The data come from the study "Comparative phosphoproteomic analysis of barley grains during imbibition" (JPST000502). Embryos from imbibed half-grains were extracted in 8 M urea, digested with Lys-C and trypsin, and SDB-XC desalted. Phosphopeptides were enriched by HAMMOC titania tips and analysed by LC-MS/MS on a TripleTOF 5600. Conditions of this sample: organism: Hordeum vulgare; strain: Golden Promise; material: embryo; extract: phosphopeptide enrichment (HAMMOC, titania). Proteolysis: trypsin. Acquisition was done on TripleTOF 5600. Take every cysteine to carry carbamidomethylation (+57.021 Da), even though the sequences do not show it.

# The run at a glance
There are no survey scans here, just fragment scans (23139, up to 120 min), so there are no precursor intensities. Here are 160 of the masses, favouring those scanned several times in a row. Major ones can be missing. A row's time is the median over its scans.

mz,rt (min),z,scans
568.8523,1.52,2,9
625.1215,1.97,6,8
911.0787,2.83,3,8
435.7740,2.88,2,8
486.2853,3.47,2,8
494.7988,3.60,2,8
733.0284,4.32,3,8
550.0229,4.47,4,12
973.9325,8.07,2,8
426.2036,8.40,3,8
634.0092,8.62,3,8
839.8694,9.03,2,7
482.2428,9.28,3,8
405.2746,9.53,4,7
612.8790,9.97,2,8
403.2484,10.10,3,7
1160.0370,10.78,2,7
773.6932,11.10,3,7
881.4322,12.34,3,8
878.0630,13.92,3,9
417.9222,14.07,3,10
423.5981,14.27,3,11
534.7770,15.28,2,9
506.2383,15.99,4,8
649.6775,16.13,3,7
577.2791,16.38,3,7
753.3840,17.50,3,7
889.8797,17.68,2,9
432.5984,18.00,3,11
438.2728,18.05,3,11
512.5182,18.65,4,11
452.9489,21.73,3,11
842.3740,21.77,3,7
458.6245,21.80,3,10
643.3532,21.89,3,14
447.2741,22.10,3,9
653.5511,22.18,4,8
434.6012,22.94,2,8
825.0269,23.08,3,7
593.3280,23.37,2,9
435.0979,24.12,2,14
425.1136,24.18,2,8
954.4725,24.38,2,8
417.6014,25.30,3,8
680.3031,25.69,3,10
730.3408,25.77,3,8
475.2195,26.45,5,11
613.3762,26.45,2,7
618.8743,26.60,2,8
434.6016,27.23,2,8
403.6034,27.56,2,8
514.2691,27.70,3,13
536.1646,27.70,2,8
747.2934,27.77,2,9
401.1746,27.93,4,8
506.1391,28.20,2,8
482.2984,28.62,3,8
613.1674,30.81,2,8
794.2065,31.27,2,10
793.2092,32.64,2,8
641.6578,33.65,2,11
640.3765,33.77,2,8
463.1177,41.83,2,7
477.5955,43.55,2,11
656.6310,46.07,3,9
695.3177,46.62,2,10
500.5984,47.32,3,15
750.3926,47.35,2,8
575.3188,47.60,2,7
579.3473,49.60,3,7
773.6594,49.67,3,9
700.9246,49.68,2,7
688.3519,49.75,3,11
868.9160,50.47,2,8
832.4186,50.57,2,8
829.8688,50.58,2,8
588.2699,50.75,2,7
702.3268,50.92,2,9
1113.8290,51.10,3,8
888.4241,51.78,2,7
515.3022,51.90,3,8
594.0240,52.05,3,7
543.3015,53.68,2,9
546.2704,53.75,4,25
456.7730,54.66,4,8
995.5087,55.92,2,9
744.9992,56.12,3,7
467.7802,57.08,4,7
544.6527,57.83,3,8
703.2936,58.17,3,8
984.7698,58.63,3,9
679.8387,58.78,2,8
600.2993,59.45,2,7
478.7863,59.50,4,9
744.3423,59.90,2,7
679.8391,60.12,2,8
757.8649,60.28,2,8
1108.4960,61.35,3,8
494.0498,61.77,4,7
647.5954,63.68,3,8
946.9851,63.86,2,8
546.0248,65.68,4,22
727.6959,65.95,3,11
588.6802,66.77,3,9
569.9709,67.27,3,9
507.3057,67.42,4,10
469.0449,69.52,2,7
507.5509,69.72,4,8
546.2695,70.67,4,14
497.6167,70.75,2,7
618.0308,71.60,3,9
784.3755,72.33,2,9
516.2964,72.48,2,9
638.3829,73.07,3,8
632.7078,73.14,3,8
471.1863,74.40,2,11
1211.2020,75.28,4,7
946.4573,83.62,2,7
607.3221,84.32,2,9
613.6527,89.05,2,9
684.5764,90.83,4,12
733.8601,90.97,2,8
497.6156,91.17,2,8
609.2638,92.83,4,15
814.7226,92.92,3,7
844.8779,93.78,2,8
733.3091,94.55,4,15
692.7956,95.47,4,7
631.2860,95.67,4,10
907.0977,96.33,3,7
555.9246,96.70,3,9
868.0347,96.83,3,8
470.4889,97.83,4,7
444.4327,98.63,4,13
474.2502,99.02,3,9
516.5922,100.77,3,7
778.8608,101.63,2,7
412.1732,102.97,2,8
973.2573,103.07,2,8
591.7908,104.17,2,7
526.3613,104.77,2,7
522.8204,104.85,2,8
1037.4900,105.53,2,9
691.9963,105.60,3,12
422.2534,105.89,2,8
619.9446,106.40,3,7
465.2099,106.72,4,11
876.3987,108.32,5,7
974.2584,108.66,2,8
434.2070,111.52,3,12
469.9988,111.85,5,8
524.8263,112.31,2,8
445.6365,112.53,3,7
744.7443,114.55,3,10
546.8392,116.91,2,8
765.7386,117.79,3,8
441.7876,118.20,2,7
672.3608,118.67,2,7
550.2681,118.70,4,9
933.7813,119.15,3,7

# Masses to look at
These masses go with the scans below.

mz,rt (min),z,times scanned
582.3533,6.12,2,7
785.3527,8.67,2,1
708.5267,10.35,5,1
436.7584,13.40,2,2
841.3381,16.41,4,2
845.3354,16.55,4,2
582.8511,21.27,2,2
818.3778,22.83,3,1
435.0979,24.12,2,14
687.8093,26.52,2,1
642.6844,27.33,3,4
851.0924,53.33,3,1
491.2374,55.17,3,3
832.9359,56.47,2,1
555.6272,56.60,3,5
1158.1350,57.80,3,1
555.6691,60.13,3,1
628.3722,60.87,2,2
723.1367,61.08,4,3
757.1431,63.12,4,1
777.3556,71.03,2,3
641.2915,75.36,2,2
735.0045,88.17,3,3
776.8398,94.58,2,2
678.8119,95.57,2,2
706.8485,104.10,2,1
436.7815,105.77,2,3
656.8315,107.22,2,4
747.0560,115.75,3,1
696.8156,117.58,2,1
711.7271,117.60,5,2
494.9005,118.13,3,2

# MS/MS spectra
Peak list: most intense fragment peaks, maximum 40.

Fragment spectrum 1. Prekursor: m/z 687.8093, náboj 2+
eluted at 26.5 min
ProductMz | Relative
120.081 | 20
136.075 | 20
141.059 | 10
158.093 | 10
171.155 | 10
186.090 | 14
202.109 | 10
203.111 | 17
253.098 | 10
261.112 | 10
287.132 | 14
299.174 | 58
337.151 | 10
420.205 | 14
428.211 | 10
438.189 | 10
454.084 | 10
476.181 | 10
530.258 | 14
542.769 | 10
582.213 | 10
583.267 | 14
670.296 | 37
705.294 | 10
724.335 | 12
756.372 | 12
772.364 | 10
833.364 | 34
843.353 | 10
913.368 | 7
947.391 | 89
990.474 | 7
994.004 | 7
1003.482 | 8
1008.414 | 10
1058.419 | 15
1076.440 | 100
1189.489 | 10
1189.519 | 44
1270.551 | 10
Proposed peptide: NALENYSYNMR
Probability correct: 99%
Assigned peaks:
  136.075 imm(Y)
  158.093 a2
  186.090 b2
  299.174 b3
  420.205 y3
  428.211 b4
  583.267 y4
  670.296 y5
  833.364 y6
  947.391 y7
  1058.419 y8-H2O
  1076.440 y8
  1189.519 y9

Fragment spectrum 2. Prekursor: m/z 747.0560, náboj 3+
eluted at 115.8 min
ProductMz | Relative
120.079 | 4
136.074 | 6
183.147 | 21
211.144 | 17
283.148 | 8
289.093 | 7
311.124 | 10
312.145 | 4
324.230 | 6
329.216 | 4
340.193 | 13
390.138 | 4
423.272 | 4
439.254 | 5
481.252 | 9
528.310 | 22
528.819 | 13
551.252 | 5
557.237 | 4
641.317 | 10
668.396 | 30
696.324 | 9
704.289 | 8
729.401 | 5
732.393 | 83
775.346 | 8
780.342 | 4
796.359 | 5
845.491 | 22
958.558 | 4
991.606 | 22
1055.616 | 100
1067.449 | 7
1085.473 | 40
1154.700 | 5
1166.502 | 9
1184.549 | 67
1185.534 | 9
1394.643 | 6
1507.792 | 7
Proposed peptide: FYVASQTCGAVPLLPIEVM(ox)K
Probability correct: 90%
Assigned peaks:
  120.079 imm(F)
  136.074 imm(Y)
  211.144 internal PL
  283.148 a2
  324.230 internal PLL
  329.216 y3-CH4SO
  439.254 internal PIEV
  481.252 b4
  528.310 y9²⁺
  668.396 y6-CH4SO
  696.324 b6
  732.393 y6
  780.342 b7-NH3
  845.491 y7
  958.558 y8
  1055.616 y9
  1067.449 b10-H2O
  1085.473 b10
  1154.700 y10
  1184.549 b11

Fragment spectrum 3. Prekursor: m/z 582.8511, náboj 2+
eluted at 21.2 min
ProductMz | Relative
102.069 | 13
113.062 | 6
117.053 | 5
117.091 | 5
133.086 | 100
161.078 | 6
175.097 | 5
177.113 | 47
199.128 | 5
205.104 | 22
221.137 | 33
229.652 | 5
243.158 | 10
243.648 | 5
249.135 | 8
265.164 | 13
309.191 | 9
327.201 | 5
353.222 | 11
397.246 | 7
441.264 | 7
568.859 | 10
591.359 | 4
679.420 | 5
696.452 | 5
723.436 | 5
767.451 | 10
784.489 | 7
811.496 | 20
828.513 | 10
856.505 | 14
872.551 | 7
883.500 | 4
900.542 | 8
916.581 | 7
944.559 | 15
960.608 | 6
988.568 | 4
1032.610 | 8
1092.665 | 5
Proposed peptide: no peptide assigned

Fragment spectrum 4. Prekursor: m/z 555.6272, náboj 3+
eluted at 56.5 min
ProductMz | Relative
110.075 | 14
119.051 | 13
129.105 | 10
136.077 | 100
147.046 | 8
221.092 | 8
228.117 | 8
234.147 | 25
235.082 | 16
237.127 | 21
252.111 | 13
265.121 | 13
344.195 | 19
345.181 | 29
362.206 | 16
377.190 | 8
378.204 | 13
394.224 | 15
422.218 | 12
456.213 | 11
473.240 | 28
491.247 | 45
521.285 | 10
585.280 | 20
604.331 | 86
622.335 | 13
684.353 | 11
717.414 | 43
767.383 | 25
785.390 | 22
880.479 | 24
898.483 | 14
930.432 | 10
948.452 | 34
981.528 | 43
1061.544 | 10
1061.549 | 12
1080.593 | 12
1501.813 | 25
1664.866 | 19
Proposed peptide: YGLNHVTYLIEQSK
Probability correct: 99%
Assigned peaks:
  136.077 imm(Y)
  221.092 b2
  234.147 y2
  252.111 internal NH
  265.121 internal TY
  344.195 y3-H2O
  345.181 y3-NH3
  362.206 y3
  378.204 internal TYL
  422.218 internal GLNH
  473.240 y4-H2O
  491.247 y4
  585.280 b5
  604.331 y5
  684.353 b6
  717.414 y6
  767.383 b7-H2O
  785.390 b7
  880.479 y7
  930.432 b8-H2O
  948.452 b8
  981.528 y8
  1061.544 b9
  1080.593 y9
  1501.813 y13
  1664.866 precursor

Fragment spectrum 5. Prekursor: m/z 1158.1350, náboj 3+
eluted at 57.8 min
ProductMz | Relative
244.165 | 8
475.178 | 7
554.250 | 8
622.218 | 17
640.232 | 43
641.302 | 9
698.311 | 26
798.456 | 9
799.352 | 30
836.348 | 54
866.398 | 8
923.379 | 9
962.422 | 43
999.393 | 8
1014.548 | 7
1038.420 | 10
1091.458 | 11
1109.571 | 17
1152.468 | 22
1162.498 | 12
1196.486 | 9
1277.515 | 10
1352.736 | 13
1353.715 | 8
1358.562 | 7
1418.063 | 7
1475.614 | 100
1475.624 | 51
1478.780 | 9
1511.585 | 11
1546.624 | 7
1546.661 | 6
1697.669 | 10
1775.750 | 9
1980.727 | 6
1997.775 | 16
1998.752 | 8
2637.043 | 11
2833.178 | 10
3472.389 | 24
Proposed peptide: EYEAM(ox)PVSDGTGEEWNDAPTDAEYTGSYTDR
Probability correct: 99%
Assigned peaks:
  475.178 b4-H2O
  554.250 y4
  622.218 b5-H2O
  640.232 b5
  641.302 y5
  698.311 y6
  799.352 y7
  836.348 b7
  923.379 b8
  962.422 y8
  1038.420 b9
  1091.458 y9
  1152.468 precursor-NH3³⁺
  1162.498 y10
  1196.486 b11
  1277.515 y11
  1475.624 y13
  1511.585 b14
  1546.661 y14
  1697.669 b15
  1775.750 y16
  1980.727 b18-NH3
  1997.775 b18
  2637.043 y24
  2833.178 y26
  3472.389 precursor

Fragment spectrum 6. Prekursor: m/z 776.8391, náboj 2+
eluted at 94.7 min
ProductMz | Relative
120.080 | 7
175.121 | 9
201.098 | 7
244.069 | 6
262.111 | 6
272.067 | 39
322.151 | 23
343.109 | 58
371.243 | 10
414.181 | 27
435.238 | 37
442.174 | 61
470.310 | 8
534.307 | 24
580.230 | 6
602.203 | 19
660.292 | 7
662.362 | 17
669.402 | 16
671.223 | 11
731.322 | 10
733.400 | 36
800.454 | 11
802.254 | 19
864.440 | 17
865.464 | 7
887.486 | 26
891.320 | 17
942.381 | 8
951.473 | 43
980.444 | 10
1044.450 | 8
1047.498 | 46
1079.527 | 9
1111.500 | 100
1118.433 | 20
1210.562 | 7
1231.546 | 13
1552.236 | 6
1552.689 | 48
Proposed peptide: CQ(-nh3)AVCSMAQVIM(ox)R
Probability correct: 75%
Assigned peaks:
  175.121 y1
  272.067 b2
  322.151 y2
  343.109 b3
  414.181 a4
  435.238 y3
  442.174 b4
  470.310 y4-CH4SO
  534.307 y4
  602.203 b5
  662.362 y5
  669.402 y6-CH4SO
  671.223 b6-H2O
  733.400 y6
  802.254 b7-H2O
  864.440 y7
  891.320 b8
  951.473 y8
  1047.498 y9-CH4SO
  1111.500 y9
  1118.433 b10
  1210.562 y10
  1231.546 b11

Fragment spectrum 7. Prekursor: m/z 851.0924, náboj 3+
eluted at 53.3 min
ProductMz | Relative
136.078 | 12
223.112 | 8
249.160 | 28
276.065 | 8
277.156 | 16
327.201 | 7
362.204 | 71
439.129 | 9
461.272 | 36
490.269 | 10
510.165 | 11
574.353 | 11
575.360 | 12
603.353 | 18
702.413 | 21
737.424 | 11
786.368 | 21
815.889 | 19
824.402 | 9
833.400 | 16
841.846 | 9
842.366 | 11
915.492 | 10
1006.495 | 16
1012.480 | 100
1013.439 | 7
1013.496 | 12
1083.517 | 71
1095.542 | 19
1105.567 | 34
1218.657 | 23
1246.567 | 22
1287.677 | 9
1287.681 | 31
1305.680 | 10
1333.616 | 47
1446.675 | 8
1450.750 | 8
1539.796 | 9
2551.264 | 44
Proposed peptide: YIVGGLVGSCVISYACDYIVSQK
Probability correct: 99%
Assigned peaks:
  136.078 imm(Y)
  249.160 a2
  276.065 internal CD
  277.156 b2
  327.201 internal IVGG
  362.204 y3
  439.129 internal CDY
  461.272 y4
  490.269 b5
  510.165 internal YACD
  574.353 y5
  575.360 a6
  603.353 b6
  702.413 b7
  737.424 y6
  1006.495 b10
  1012.480 y8
  1083.517 y9
  1105.567 b11
  1218.657 b12
  1246.567 y10
  1287.677 b13-H2O
  1305.680 b13
  1333.616 y11
  1446.675 y12
  1450.750 b14-H2O
  1539.796 b15
  2551.264 precursor

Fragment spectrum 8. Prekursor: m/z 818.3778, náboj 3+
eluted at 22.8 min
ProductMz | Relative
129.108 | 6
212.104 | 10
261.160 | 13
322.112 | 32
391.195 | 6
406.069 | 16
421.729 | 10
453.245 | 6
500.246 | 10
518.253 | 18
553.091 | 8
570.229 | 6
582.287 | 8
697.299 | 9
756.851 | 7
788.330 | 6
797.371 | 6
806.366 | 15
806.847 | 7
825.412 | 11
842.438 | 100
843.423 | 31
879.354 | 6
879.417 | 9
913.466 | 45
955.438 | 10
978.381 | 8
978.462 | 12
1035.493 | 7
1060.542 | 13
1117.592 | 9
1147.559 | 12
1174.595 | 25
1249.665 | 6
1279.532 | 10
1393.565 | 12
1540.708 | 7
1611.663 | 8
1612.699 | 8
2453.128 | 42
Proposed peptide: KYGQDATN(deam)VGDEGGFAPNIQENK
Probability correct: 65%
Close rivals: KYGQ(deam)DATNVGDEGGFAPNIQENK 20%
Assigned peaks for the first candidate:
  212.104 internal PN
  261.160 y2
  421.729 y7²⁺
  453.245 internal PNIQ
  500.246 y4-H2O
  518.253 y4
  582.287 internal PNIQE
  697.299 b14²⁺
  825.412 y7-NH3
  842.438 y7
  913.466 y8
  978.462 b9
  1035.493 b10
  1060.542 y9
  1174.595 y11
  1279.532 b12
  1393.565 b14
  1611.663 b16
  2453.128 precursor

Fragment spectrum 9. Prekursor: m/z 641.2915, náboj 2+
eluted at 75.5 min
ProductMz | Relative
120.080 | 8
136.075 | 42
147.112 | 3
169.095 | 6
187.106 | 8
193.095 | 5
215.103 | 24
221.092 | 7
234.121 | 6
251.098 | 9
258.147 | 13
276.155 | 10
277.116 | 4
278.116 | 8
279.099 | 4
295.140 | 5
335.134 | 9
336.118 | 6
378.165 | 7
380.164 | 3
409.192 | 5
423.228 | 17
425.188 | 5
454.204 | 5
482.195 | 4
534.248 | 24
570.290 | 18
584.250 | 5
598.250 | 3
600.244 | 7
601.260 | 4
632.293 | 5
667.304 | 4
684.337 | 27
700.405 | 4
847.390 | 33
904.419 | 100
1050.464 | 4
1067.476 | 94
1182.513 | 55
Proposed peptide: VDYGYNFFEK
Probability correct: 99%
Assigned peaks:
  120.080 imm(F)
  136.075 imm(Y)
  147.112 y1
  187.106 a2
  215.103 b2
  221.092 internal YG
  258.147 y2-H2O
  276.155 y2
  277.116 internal FE
  279.099 internal DY
  335.134 internal GYN
  336.118 internal DYG
  378.165 b3
  423.228 y3
  534.248 y8²⁺
  570.290 y4
  598.250 b5
  632.293 precursor-H2O²⁺
  667.304 y5-NH3
  684.337 y5
  847.390 y6
  904.419 y7
  1050.464 y8-NH3
  1067.476 y8
  1182.513 y9

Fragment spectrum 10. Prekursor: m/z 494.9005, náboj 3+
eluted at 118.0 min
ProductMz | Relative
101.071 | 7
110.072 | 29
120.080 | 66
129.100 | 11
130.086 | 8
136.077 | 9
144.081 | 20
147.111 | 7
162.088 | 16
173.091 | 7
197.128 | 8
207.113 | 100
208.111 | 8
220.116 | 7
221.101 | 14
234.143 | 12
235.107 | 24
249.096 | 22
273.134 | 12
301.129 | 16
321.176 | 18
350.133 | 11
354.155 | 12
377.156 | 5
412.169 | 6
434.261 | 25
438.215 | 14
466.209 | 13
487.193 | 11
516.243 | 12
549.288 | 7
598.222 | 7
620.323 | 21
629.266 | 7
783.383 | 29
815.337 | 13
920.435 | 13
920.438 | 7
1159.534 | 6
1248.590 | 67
Proposed peptide: SFAEQHYADLSSK
Probability correct: 99%
Assigned peaks:
  101.071 imm(Q)
  110.072 imm(H)
  120.080 imm(F)
  129.100 y1-H2O
  130.086 y1-NH3
  136.077 imm(Y)
  147.111 y1
  207.113 a2
  234.143 y2
  235.107 b2
  273.134 internal HY-CO
  301.129 internal HY
  321.176 y3
  350.133 internal YAD
  434.261 y4
  487.193 internal HYAD
  516.243 y9-NH3²⁺
  549.288 y5
  620.323 y6
  783.383 y7
  920.438 y8
  1159.534 y10-H2O
  1248.590 y11

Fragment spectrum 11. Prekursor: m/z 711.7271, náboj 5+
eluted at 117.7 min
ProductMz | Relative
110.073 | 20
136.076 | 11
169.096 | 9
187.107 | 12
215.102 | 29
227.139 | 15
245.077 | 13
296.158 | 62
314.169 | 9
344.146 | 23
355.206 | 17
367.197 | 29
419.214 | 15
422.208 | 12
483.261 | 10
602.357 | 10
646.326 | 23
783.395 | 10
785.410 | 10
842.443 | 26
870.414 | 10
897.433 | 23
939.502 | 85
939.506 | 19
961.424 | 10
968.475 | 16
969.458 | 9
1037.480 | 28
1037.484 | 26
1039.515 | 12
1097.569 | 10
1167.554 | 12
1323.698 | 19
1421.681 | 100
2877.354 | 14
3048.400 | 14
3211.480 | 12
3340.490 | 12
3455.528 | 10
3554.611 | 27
Proposed peptide: VDEYGNPVAGHGVGTGM(ox)GTHGGVGTGAAAGGHYQPM(ox)R
Probability correct: 60%
Assigned peaks:
  110.073 imm(H)
  136.076 imm(Y)
  187.107 a2
  215.102 b2
  344.146 b3
  419.214 y3
  783.395 y6-CH4SO
  870.414 y18²⁺
  897.433 y8-CH4SO
  961.424 y8
  968.475 y9-CH4SO
  1039.515 y10-CH4SO
  2877.354 y31
  3048.400 y33
  3211.480 y34
  3340.490 y35
  3455.528 y36
  3554.611 precursor

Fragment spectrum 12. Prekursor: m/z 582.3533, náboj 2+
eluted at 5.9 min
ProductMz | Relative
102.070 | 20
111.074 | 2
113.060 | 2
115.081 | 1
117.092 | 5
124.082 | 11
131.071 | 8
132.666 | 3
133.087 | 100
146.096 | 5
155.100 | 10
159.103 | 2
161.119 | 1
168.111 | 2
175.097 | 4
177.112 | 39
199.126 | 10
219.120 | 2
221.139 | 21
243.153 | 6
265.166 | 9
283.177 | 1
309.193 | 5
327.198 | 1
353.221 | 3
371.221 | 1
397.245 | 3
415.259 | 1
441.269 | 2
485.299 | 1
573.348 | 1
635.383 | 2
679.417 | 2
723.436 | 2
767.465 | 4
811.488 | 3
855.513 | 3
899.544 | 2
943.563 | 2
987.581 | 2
Proposed peptide: no peptide assigned

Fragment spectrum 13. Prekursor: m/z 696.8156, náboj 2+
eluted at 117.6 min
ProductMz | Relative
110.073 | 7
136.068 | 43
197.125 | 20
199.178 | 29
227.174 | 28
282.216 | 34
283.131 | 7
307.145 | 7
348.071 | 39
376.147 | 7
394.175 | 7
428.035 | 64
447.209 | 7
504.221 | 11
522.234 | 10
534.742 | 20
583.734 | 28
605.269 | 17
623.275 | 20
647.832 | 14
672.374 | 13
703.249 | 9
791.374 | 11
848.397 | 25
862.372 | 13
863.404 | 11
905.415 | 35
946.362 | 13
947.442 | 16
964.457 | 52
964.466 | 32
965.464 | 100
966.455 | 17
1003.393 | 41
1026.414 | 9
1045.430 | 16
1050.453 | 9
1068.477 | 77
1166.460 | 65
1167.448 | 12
Proposed peptide: IIYGGSVT(ph)GASCK
Probability correct: 70%
Close rivals: IIYGGS(ph)VTGASCK 20%; IIYGGSVTGAS(ph)CK 5%
Assigned peaks for the first candidate:
  199.178 a2
  227.174 b2
  307.145 y2
  394.175 y3
  447.209 y4-H2O
  504.221 y5-H2O
  522.234 y5
  534.742 y11-H3PO4²⁺
  583.734 y11²⁺
  605.269 y6-H3PO4
  647.832 precursor-H3PO4²⁺
  672.374 b7-H2O
  703.249 y6
  791.374 y8-H3PO4
  848.397 y9-H3PO4
  905.415 y10-H3PO4
  946.362 y9
  1003.393 y10
  1068.477 b11-H2O
  1166.460 y11

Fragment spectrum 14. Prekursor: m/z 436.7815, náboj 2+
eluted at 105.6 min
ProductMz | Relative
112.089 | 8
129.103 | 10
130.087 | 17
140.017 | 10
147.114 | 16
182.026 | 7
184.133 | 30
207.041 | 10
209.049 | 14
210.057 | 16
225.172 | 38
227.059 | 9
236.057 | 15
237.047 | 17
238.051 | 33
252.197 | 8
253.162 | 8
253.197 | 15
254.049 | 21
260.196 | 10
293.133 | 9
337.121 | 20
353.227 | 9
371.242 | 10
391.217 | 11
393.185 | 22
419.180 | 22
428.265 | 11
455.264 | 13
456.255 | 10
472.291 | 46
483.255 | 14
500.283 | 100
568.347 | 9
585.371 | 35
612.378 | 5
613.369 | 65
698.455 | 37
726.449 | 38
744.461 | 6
Proposed peptide: unknown

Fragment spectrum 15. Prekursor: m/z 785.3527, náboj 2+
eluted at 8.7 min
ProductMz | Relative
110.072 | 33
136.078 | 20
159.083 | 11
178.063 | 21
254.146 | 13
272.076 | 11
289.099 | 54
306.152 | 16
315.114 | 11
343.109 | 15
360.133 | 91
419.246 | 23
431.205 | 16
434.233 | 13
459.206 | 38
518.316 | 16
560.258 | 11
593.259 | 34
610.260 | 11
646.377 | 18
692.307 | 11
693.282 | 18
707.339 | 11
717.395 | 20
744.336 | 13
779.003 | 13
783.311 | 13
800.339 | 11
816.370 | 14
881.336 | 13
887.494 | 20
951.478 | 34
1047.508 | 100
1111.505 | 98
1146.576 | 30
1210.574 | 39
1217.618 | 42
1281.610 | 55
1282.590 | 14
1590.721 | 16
Proposed peptide: CQAVCSM(ox)AQVIMR
Probability correct: 99%
Assigned peaks:
  289.099 b2
  343.109 b3-NH3
  360.133 b3
  419.246 y3
  431.205 a4
  459.206 b4
  518.316 y4
  646.377 y5
  717.395 y6
  951.478 y8
  1047.508 y9-CH4SO
  1111.505 y9
  1146.576 y10-CH4SO
  1210.574 y10
  1217.618 y11-CH4SO
  1281.610 y11

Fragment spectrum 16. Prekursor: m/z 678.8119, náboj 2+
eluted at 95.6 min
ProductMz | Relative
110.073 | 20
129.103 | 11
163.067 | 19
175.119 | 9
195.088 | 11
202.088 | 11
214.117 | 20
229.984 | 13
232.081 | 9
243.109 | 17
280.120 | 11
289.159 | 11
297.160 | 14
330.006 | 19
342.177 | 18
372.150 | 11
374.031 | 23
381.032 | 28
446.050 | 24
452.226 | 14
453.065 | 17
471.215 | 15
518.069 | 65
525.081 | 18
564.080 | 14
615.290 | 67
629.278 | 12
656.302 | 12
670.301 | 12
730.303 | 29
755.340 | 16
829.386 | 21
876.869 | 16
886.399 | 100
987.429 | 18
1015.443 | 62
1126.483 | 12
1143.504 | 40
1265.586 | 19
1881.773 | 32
Proposed peptide: VNQEGVDYYNR
Probability correct: 99%
Assigned peaks:
  175.119 y1
  214.117 b2
  243.109 internal NQ
  289.159 y2
  342.177 b3
  372.150 internal NQE
  452.226 y3
  471.215 b4
  615.290 y4
  629.278 y10²⁺
  670.301 precursor-NH3²⁺
  730.303 y5
  829.386 y6
  886.399 y7
  1015.443 y8
  1126.483 y9-NH3
  1143.504 y9

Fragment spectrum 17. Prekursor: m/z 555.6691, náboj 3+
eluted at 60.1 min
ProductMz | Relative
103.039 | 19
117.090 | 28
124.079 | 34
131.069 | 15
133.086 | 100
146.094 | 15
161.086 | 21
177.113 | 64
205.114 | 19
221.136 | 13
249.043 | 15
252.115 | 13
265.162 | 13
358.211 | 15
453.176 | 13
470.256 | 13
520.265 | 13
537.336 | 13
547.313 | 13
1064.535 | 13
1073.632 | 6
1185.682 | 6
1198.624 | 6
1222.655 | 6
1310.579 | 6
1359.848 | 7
Proposed peptide: no reliable match

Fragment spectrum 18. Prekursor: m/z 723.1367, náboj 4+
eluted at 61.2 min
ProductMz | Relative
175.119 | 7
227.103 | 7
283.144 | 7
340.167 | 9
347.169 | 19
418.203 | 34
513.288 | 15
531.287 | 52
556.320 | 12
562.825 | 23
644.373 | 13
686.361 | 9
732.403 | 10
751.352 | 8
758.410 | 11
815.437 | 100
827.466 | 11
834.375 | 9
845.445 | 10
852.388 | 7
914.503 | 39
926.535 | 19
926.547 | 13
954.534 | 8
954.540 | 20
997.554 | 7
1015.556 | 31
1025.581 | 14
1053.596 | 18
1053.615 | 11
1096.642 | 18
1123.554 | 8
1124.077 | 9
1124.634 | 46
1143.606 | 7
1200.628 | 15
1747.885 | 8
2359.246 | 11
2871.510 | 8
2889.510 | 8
Proposed peptide: RGVKDEGLVVAPGQGPEGQTVGNIIAGDR
Probability correct: 99%
Assigned peaks:
  175.119 y1
  227.103 internal PE
  347.169 y3
  418.203 y4
  531.287 y5
  556.320 b5
  562.825 b11²⁺
  644.373 y6
  732.403 b15²⁺
  758.410 y7
  815.437 y8
  845.445 b17²⁺
  914.503 y9
  926.535 a9
  954.534 b9
  997.554 y10-H2O
  1015.556 y10
  1053.596 b10
  1096.642 a11
  1124.634 b11
  1143.606 y11
  1200.628 y12
  1747.885 y18-H2O
  2359.246 b24
  2889.510 precursor

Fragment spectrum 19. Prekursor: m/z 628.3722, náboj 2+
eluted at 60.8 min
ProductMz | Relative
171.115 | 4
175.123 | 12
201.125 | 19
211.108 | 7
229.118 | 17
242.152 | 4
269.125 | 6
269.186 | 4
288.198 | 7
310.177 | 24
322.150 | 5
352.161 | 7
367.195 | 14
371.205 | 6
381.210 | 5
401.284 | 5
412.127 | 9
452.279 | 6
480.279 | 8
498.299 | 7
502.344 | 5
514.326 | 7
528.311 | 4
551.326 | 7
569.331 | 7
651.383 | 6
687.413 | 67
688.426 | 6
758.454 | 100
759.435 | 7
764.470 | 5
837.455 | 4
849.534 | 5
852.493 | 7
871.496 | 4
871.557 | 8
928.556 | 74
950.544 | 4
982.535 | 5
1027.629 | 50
Proposed peptide: EVVGLAGQTLLR
Probability correct: 99%
Assigned peaks:
  171.115 internal GL
  201.125 a2
  211.108 b2-H2O
  229.118 b2
  242.152 internal GLA
  288.198 y2
  310.177 b3-H2O
  367.195 b4-H2O
  401.284 y3
  480.279 b5-H2O
  498.299 b5
  502.344 y4
  514.326 y10²⁺
  551.326 b6-H2O
  569.331 b6
  687.413 y6
  758.454 y7
  837.455 b9-H2O
  928.556 y9
  950.544 b10-H2O
  1027.629 y10

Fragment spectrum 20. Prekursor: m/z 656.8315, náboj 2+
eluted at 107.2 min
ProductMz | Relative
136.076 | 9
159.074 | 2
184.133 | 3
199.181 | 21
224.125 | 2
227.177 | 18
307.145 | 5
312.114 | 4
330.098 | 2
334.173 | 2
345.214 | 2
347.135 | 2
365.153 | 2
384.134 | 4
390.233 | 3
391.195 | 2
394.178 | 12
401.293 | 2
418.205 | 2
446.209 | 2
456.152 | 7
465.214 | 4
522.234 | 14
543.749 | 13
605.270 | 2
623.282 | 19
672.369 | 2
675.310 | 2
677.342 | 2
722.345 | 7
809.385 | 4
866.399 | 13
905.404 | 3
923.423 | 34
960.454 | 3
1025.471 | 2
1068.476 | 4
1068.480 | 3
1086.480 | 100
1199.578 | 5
Proposed peptide: IIYGGSVTGASCK
Probability correct: 99%
Assigned peaks:
  136.076 imm(Y)
  199.181 a2
  227.177 b2
  307.145 y2
  390.233 b3
  391.195 internal IYGG
  394.178 y3
  465.214 y4
  522.234 y5
  543.749 y11²⁺
  605.270 y6-H2O
  623.282 y6
  672.369 b7-H2O
  722.345 y7
  809.385 y8
  866.399 y9
  905.404 y10-H2O
  923.423 y10
  1068.480 y11-H2O
  1086.480 y11
  1199.578 y12

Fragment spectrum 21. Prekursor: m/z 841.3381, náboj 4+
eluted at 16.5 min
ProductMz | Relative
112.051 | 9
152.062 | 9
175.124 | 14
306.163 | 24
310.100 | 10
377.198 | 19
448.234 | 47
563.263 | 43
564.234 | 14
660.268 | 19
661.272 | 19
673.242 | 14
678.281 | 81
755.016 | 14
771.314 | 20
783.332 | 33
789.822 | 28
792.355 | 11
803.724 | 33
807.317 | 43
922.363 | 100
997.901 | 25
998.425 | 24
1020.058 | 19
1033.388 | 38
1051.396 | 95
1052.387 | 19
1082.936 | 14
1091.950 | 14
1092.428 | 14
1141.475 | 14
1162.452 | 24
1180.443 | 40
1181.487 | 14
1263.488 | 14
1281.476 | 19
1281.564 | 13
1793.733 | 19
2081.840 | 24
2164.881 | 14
Proposed peptide: NSIAGHGHDHDHGQDTGGSNSTEEDEDDAAMR
Probability correct: 90%
Assigned peaks:
  306.163 y2
  377.198 y3
  448.234 y4
  563.263 y5
  660.268 y6-H2O
  661.272 y6-NH3
  678.281 y6
  771.314 b23³⁺
  789.822 b15²⁺
  807.317 y7
  922.363 y8
  997.901 b20²⁺
  1033.388 y9-H2O
  1051.396 y9
  1082.936 b22-H2O²⁺
  1091.950 b22²⁺
  1141.475 b11
  1162.452 y10-H2O
  1180.443 y10
  1263.488 y11-H2O
  1281.476 y11
  1793.733 b18
  2081.840 b21
  2164.881 b22-H2O

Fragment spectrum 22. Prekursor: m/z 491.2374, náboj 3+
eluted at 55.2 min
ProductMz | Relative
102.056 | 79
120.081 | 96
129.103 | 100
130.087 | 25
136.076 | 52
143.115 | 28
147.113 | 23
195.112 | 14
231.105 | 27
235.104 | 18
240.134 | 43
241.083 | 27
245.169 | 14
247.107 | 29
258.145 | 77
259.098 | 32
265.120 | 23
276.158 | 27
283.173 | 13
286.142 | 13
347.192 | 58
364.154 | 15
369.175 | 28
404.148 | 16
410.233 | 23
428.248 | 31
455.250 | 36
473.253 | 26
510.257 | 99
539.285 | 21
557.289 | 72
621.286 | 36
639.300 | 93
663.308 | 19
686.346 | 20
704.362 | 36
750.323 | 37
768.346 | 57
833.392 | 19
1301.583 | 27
Proposed peptide: GLKEEFEEYAEK
Probability correct: 99%
Assigned peaks:
  102.056 imm(E)
  120.081 imm(F)
  129.103 y1-H2O
  130.087 y1-NH3
  136.076 imm(Y)
  143.115 a2
  147.113 y1
  258.145 y2-H2O
  276.158 y2
  347.192 y3
  410.233 b4-H2O
  428.248 b4
  510.257 y4
  539.285 b5-H2O
  557.289 b5
  621.286 y5-H2O
  639.300 y5
  663.308 b11²⁺
  686.346 b6-H2O
  704.362 b6
  750.323 y6-H2O
  768.346 y6
  833.392 b7
  1301.583 y10

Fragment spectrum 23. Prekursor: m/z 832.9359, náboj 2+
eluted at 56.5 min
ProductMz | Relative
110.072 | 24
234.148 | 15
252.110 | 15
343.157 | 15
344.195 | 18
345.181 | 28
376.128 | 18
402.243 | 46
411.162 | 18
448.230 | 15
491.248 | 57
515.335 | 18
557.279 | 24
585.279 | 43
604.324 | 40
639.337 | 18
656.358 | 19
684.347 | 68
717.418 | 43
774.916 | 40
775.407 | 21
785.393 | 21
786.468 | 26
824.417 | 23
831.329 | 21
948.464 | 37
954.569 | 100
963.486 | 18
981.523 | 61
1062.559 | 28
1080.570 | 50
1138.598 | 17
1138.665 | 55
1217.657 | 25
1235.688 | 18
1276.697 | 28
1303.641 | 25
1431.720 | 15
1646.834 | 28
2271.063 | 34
The same neutral mass as scan 4, at another charge and at about the same time. Shared peaks include that scan's b6, b7, b8, y2, y4, y5, y6 and y8.
Proposed peptide: YGLNHVTYLIEQSK
Probability correct: 99%
Assigned peaks:
  110.072 imm(H)
  234.148 y2
  252.110 internal NH
  344.195 y3-H2O
  345.181 y3-NH3
  491.248 y4
  585.279 b5
  604.324 y5
  684.347 b6
  717.418 y6
  785.393 b7
  824.417 precursor-NH3²⁺
  948.464 b8
  981.523 y8
  1217.657 y10
  1431.720 b12

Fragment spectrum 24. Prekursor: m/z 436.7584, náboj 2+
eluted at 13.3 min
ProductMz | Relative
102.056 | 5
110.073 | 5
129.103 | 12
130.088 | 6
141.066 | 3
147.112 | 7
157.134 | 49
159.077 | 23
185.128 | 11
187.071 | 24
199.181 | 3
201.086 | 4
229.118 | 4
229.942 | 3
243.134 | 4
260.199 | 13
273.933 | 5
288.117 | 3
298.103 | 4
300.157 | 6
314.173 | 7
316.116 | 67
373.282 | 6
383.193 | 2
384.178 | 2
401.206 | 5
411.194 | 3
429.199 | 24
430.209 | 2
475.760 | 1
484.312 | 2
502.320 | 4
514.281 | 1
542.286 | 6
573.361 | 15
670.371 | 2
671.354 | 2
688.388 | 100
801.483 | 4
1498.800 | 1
Proposed peptide: AIDAELIK
Probability correct: 99%
Assigned peaks:
  102.056 imm(E)
  129.103 y1-H2O
  130.088 y1-NH3
  147.112 y1
  157.134 a2
  159.077 internal DA-CO
  185.128 b2
  187.071 internal DA
  201.086 internal AE
  229.118 internal ID
  243.134 internal EL
  260.199 y2
  298.103 internal DAE-H2O
  300.157 b3
  314.173 internal AEL
  316.116 internal DAE
  373.282 y3
  429.199 internal IDAE
  484.312 y4-H2O
  502.320 y4
  573.361 y5
  670.371 y6-H2O
  671.354 y6-NH3
  688.388 y6
  801.483 y7

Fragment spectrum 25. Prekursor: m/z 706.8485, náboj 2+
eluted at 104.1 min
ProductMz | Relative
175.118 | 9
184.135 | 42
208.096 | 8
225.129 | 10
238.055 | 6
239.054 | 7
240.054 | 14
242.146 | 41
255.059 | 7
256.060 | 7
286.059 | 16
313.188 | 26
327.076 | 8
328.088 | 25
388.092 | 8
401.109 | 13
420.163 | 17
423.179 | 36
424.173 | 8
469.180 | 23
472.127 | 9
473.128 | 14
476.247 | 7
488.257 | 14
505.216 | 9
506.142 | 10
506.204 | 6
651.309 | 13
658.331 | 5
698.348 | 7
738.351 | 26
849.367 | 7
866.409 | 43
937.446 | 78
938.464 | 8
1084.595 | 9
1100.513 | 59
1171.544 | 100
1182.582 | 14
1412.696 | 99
Proposed peptide: LQAYAQSYANQR
Probability correct: 99%
Assigned peaks:
  175.118 y1
  242.146 b2
  313.188 b3
  476.247 b4
  488.257 y4
  651.309 y5
  738.351 y6
  866.409 y7
  937.446 y8
  1100.513 y9
  1171.544 y10
  1412.696 precursor

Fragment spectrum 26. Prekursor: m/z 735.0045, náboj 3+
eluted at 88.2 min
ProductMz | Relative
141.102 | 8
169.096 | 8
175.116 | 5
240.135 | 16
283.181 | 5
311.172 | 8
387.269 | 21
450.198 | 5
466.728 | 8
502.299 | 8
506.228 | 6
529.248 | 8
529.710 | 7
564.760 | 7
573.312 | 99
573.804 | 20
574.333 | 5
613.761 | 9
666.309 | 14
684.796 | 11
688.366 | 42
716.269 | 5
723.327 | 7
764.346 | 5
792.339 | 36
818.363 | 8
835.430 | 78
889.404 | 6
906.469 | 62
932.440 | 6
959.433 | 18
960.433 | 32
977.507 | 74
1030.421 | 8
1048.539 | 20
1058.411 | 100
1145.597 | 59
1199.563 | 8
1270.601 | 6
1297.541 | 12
Proposed peptide: AAAEHWGS(ph)PAPAAAFDADLVR
Probability correct: 99%
Assigned peaks:
  141.102 internal PA-CO
  169.096 internal PA
  175.116 y1
  240.135 internal APA
  311.172 internal APAA
  387.269 y3
  502.299 y4
  529.248 b11-H3PO4²⁺
  529.710 b10²⁺
  564.760 b12-H3PO4²⁺
  573.312 y11²⁺
  613.761 b12²⁺
  666.309 b6
  684.796 b14²⁺
  688.366 y6
  723.327 b7
  792.339 b8-H3PO4
  835.430 y7
  889.404 b9-H3PO4
  906.469 y8
  960.433 b10-H3PO4
  977.507 y9
  1030.421 a10
  1048.539 y10
  1058.411 b10
  1145.597 y11
  1199.563 b13-H3PO4
  1270.601 b14-H3PO4
  1297.541 b13

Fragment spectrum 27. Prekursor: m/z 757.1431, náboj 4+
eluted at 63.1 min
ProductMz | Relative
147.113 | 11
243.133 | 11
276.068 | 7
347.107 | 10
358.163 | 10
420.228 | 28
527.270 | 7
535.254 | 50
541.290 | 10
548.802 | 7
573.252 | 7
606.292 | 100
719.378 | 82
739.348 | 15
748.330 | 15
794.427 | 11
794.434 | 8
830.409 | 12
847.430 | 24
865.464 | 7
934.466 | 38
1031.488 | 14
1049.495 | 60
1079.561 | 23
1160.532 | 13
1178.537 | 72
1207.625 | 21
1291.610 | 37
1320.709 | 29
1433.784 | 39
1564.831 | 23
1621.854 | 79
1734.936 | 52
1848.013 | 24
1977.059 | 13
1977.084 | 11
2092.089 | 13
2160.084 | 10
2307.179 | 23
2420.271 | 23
Proposed peptide: KRGDSHLAVDQLLMGLLEDSQIADCLK
Probability correct: 99%
Assigned peaks:
  147.113 y1
  243.133 internal LE
  358.163 internal LED
  420.228 y3
  535.254 y4
  541.290 b15³⁺
  606.292 y5
  719.378 y6
  794.427 b7
  830.409 y7-NH3
  847.430 y7
  865.464 b8
  934.466 y8
  1031.488 y9-H2O
  1049.495 y9
  1079.561 b10
  1160.532 y10-H2O
  1178.537 y10
  1207.625 b11
  1291.610 y11
  1320.709 b12
  1433.784 b13
  1564.831 b14
  1621.854 b15
  1734.936 b16
  1848.013 b17
  1977.059 b18
  2092.089 b19
  2307.179 b21
  2420.271 b22

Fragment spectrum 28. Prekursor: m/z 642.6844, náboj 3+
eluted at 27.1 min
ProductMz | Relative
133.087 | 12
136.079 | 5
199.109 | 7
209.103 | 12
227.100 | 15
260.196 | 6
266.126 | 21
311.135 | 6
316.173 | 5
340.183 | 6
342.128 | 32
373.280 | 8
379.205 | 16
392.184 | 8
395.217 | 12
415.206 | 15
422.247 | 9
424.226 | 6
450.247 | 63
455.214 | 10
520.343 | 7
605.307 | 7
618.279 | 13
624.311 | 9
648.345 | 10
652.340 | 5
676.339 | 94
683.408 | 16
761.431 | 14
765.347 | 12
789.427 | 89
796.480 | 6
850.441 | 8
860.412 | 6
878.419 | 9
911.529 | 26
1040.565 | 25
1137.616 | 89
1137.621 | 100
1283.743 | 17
Proposed peptide: AHGLAPEIPEDLYFLIK
Probability correct: 99%
Assigned peaks:
  209.103 b2
  260.196 y2
  266.126 b3
  342.128 internal PED
  373.280 y3
  379.205 b4
  392.184 internal DLY
  395.217 b8²⁺
  424.226 internal LYF
  450.247 b5
  455.214 internal IPED
  520.343 y4
  618.279 internal PEDLY
  648.345 a7
  676.339 b7
  683.408 y5
  761.431 a8
  765.347 internal PEDLYF
  789.427 b8
  911.529 y7
  1040.565 y8
  1137.621 y9

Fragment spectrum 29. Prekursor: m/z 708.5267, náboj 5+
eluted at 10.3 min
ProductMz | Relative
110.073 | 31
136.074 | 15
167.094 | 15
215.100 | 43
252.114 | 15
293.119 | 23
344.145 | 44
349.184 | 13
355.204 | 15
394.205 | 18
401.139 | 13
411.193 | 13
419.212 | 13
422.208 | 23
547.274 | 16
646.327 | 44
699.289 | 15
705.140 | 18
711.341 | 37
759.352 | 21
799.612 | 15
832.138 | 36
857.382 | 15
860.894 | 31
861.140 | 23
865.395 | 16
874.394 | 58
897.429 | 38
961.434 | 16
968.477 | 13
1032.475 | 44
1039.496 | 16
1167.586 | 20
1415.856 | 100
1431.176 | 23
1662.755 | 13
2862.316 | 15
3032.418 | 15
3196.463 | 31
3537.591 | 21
Proposed peptide: VDEYGNPVAGHGVGTGMGTHGGVGTGAAAGGHYQPM(ox)R
Probability correct: 90%
Assigned peaks:
  110.073 imm(H)
  136.074 imm(Y)
  215.100 b2
  344.145 b3
  411.193 y12³⁺
  419.212 y3
  547.274 y4
  646.327 y5-CH4SO
  857.382 b8-NH3
  865.395 y28³⁺
  874.394 b8
  897.429 y8-CH4SO
  961.434 y8
  968.477 y9-CH4SO
  1032.475 y9
  1431.176 y31²⁺
  1662.755 y35²⁺
  3032.418 y33

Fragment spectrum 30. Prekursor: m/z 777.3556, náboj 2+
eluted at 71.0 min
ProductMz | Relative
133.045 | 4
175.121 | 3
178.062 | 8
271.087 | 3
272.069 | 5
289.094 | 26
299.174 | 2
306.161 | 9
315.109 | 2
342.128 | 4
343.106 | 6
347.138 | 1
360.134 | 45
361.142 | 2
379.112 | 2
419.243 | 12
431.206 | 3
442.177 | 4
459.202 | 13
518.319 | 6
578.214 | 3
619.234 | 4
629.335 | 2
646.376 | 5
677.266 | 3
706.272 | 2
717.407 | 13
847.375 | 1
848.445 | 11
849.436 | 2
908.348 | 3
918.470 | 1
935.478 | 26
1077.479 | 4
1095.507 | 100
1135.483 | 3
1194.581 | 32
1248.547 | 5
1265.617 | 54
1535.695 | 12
Relative to scan 15, this peptide measures about 15.99 Da lighter. The peaks in common include scan 15's b2, b3, b4, y3, y4, y5 and y6. Shifted by that mass: scan 15's y8 to 935.478, y9 to 1095.507, y10 to 1194.581, y11 to 1265.617.
Proposed peptide: CQAVCSMAQVIMR
Probability correct: 99%
Assigned peaks:
  133.045 a1
  175.121 y1
  271.087 b2-H2O
  272.069 b2-NH3
  289.094 b2
  299.174 internal QAV
  306.161 y2
  342.128 b3-H2O
  343.106 b3-NH3
  347.138 internal VCS
  360.134 b3
  379.112 internal CSM
  419.243 y3
  431.206 a4
  442.177 b4-NH3
  459.202 b4
  518.319 y4
  619.234 b5
  629.335 y5-NH3
  646.376 y5
  706.272 b6
  717.407 y6
  848.445 y7
  908.348 b8
  918.470 y8-NH3
  935.478 y8
  1077.479 y9-H2O
  1095.507 y9
  1135.483 b10
  1194.581 y10
  1248.547 b11
  1265.617 y11

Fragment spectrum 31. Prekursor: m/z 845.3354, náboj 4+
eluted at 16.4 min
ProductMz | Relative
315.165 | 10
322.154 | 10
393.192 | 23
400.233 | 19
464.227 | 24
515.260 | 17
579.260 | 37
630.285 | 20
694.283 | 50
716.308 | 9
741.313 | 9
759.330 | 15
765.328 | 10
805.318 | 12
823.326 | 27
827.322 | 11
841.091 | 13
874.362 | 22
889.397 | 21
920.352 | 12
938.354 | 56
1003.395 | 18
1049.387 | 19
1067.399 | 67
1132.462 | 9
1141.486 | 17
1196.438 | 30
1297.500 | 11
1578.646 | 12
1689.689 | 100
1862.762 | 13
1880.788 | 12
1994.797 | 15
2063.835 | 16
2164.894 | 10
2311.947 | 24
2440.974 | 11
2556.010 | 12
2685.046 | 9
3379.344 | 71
Relative to scan 21, this peptide measures about 15.99 Da heavier. Recurring here: scan 21's b11. Shifted by that mass: scan 21's y2 to 322.154, y3 to 393.192, y4 to 464.227, y5 to 579.260, y6 to 694.283.
Proposed peptide: NSIAGHGHDHDHGQDTGGSNSTEEDEDDAAM(ox)R
Probability correct: 99%
Assigned peaks:
  315.165 b3
  322.154 y2
  393.192 y3
  400.233 y4-CH4SO
  464.227 y4
  515.260 y5-CH4SO
  579.260 y5
  630.285 y6-CH4SO
  694.283 y6
  759.330 y7-CH4SO
  805.318 y7-H2O
  823.326 y7
  841.091 precursor-NH3⁴⁺
  889.397 b9
  920.352 y8-H2O
  938.354 y8
  1003.395 y9-CH4SO
  1049.387 y9-H2O
  1067.399 y9
  1141.486 b11
  1196.438 y10
  1297.500 y11
  1578.646 b15
  1862.762 b19-H2O
  1880.788 b19
  1994.797 b20
  2063.835 b21-H2O
  2164.894 b22-H2O
  2311.947 b23
  2440.974 b24
  2556.010 b25
  2685.046 b26

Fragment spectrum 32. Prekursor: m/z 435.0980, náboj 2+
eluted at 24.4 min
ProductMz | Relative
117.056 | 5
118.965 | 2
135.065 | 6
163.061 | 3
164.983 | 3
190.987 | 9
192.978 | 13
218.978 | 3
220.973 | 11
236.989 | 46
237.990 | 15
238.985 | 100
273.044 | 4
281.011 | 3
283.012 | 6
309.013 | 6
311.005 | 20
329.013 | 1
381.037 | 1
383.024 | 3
Proposed peptide: unassigned

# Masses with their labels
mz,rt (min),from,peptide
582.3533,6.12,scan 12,unknown
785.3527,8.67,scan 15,CQAVCSM(ox)AQVIMR
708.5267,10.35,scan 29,VDEYGNPVAGHGVGTGMGTHGGVGTGAAAGGHYQPM(ox)R
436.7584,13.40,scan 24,AIDAELIK
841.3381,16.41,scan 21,NSIAGHGHDHDHGQDTGGSNSTEEDEDDAAMR
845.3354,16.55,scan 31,NSIAGHGHDHDHGQDTGGSNSTEEDEDDAAM(ox)R
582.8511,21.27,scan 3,unknown
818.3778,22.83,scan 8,KYGQDATN(deam)VGDEGGFAPNIQENK (site uncertain)
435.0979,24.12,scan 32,unknown
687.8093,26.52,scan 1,NALENYSYNMR
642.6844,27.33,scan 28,AHGLAPEIPEDLYFLIK
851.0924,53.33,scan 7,YIVGGLVGSCVISYACDYIVSQK
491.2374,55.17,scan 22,GLKEEFEEYAEK
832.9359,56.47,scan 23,YGLNHVTYLIEQSK
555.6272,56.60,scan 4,YGLNHVTYLIEQSK
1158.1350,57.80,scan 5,EYEAM(ox)PVSDGTGEEWNDAPTDAEYTGSYTDR
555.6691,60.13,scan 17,unknown
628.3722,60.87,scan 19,EVVGLAGQTLLR
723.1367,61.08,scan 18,RGVKDEGLVVAPGQGPEGQTVGNIIAGDR
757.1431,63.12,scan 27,KRGDSHLAVDQLLMGLLEDSQIADCLK
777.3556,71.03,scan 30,CQAVCSMAQVIMR
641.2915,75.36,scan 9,VDYGYNFFEK
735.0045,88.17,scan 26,AAAEHWGS(ph)PAPAAAFDADLVR
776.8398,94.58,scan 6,CQ(-nh3)AVCSMAQVIM(ox)R (uncertain)
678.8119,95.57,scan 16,VNQEGVDYYNR
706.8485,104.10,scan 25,LQAYAQSYANQR
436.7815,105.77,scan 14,unknown
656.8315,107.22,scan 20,IIYGGSVTGASCK
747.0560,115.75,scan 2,FYVASQTCGAVPLLPIEVM(ox)K
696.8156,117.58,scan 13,IIYGGSVT(ph)GASCK (site uncertain)
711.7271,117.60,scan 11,VDEYGNPVAGHGVGTGM(ox)GTHGGVGTGAAAGGHYQPM(ox)R (uncertain)
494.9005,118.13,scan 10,SFAEQHYADLSSK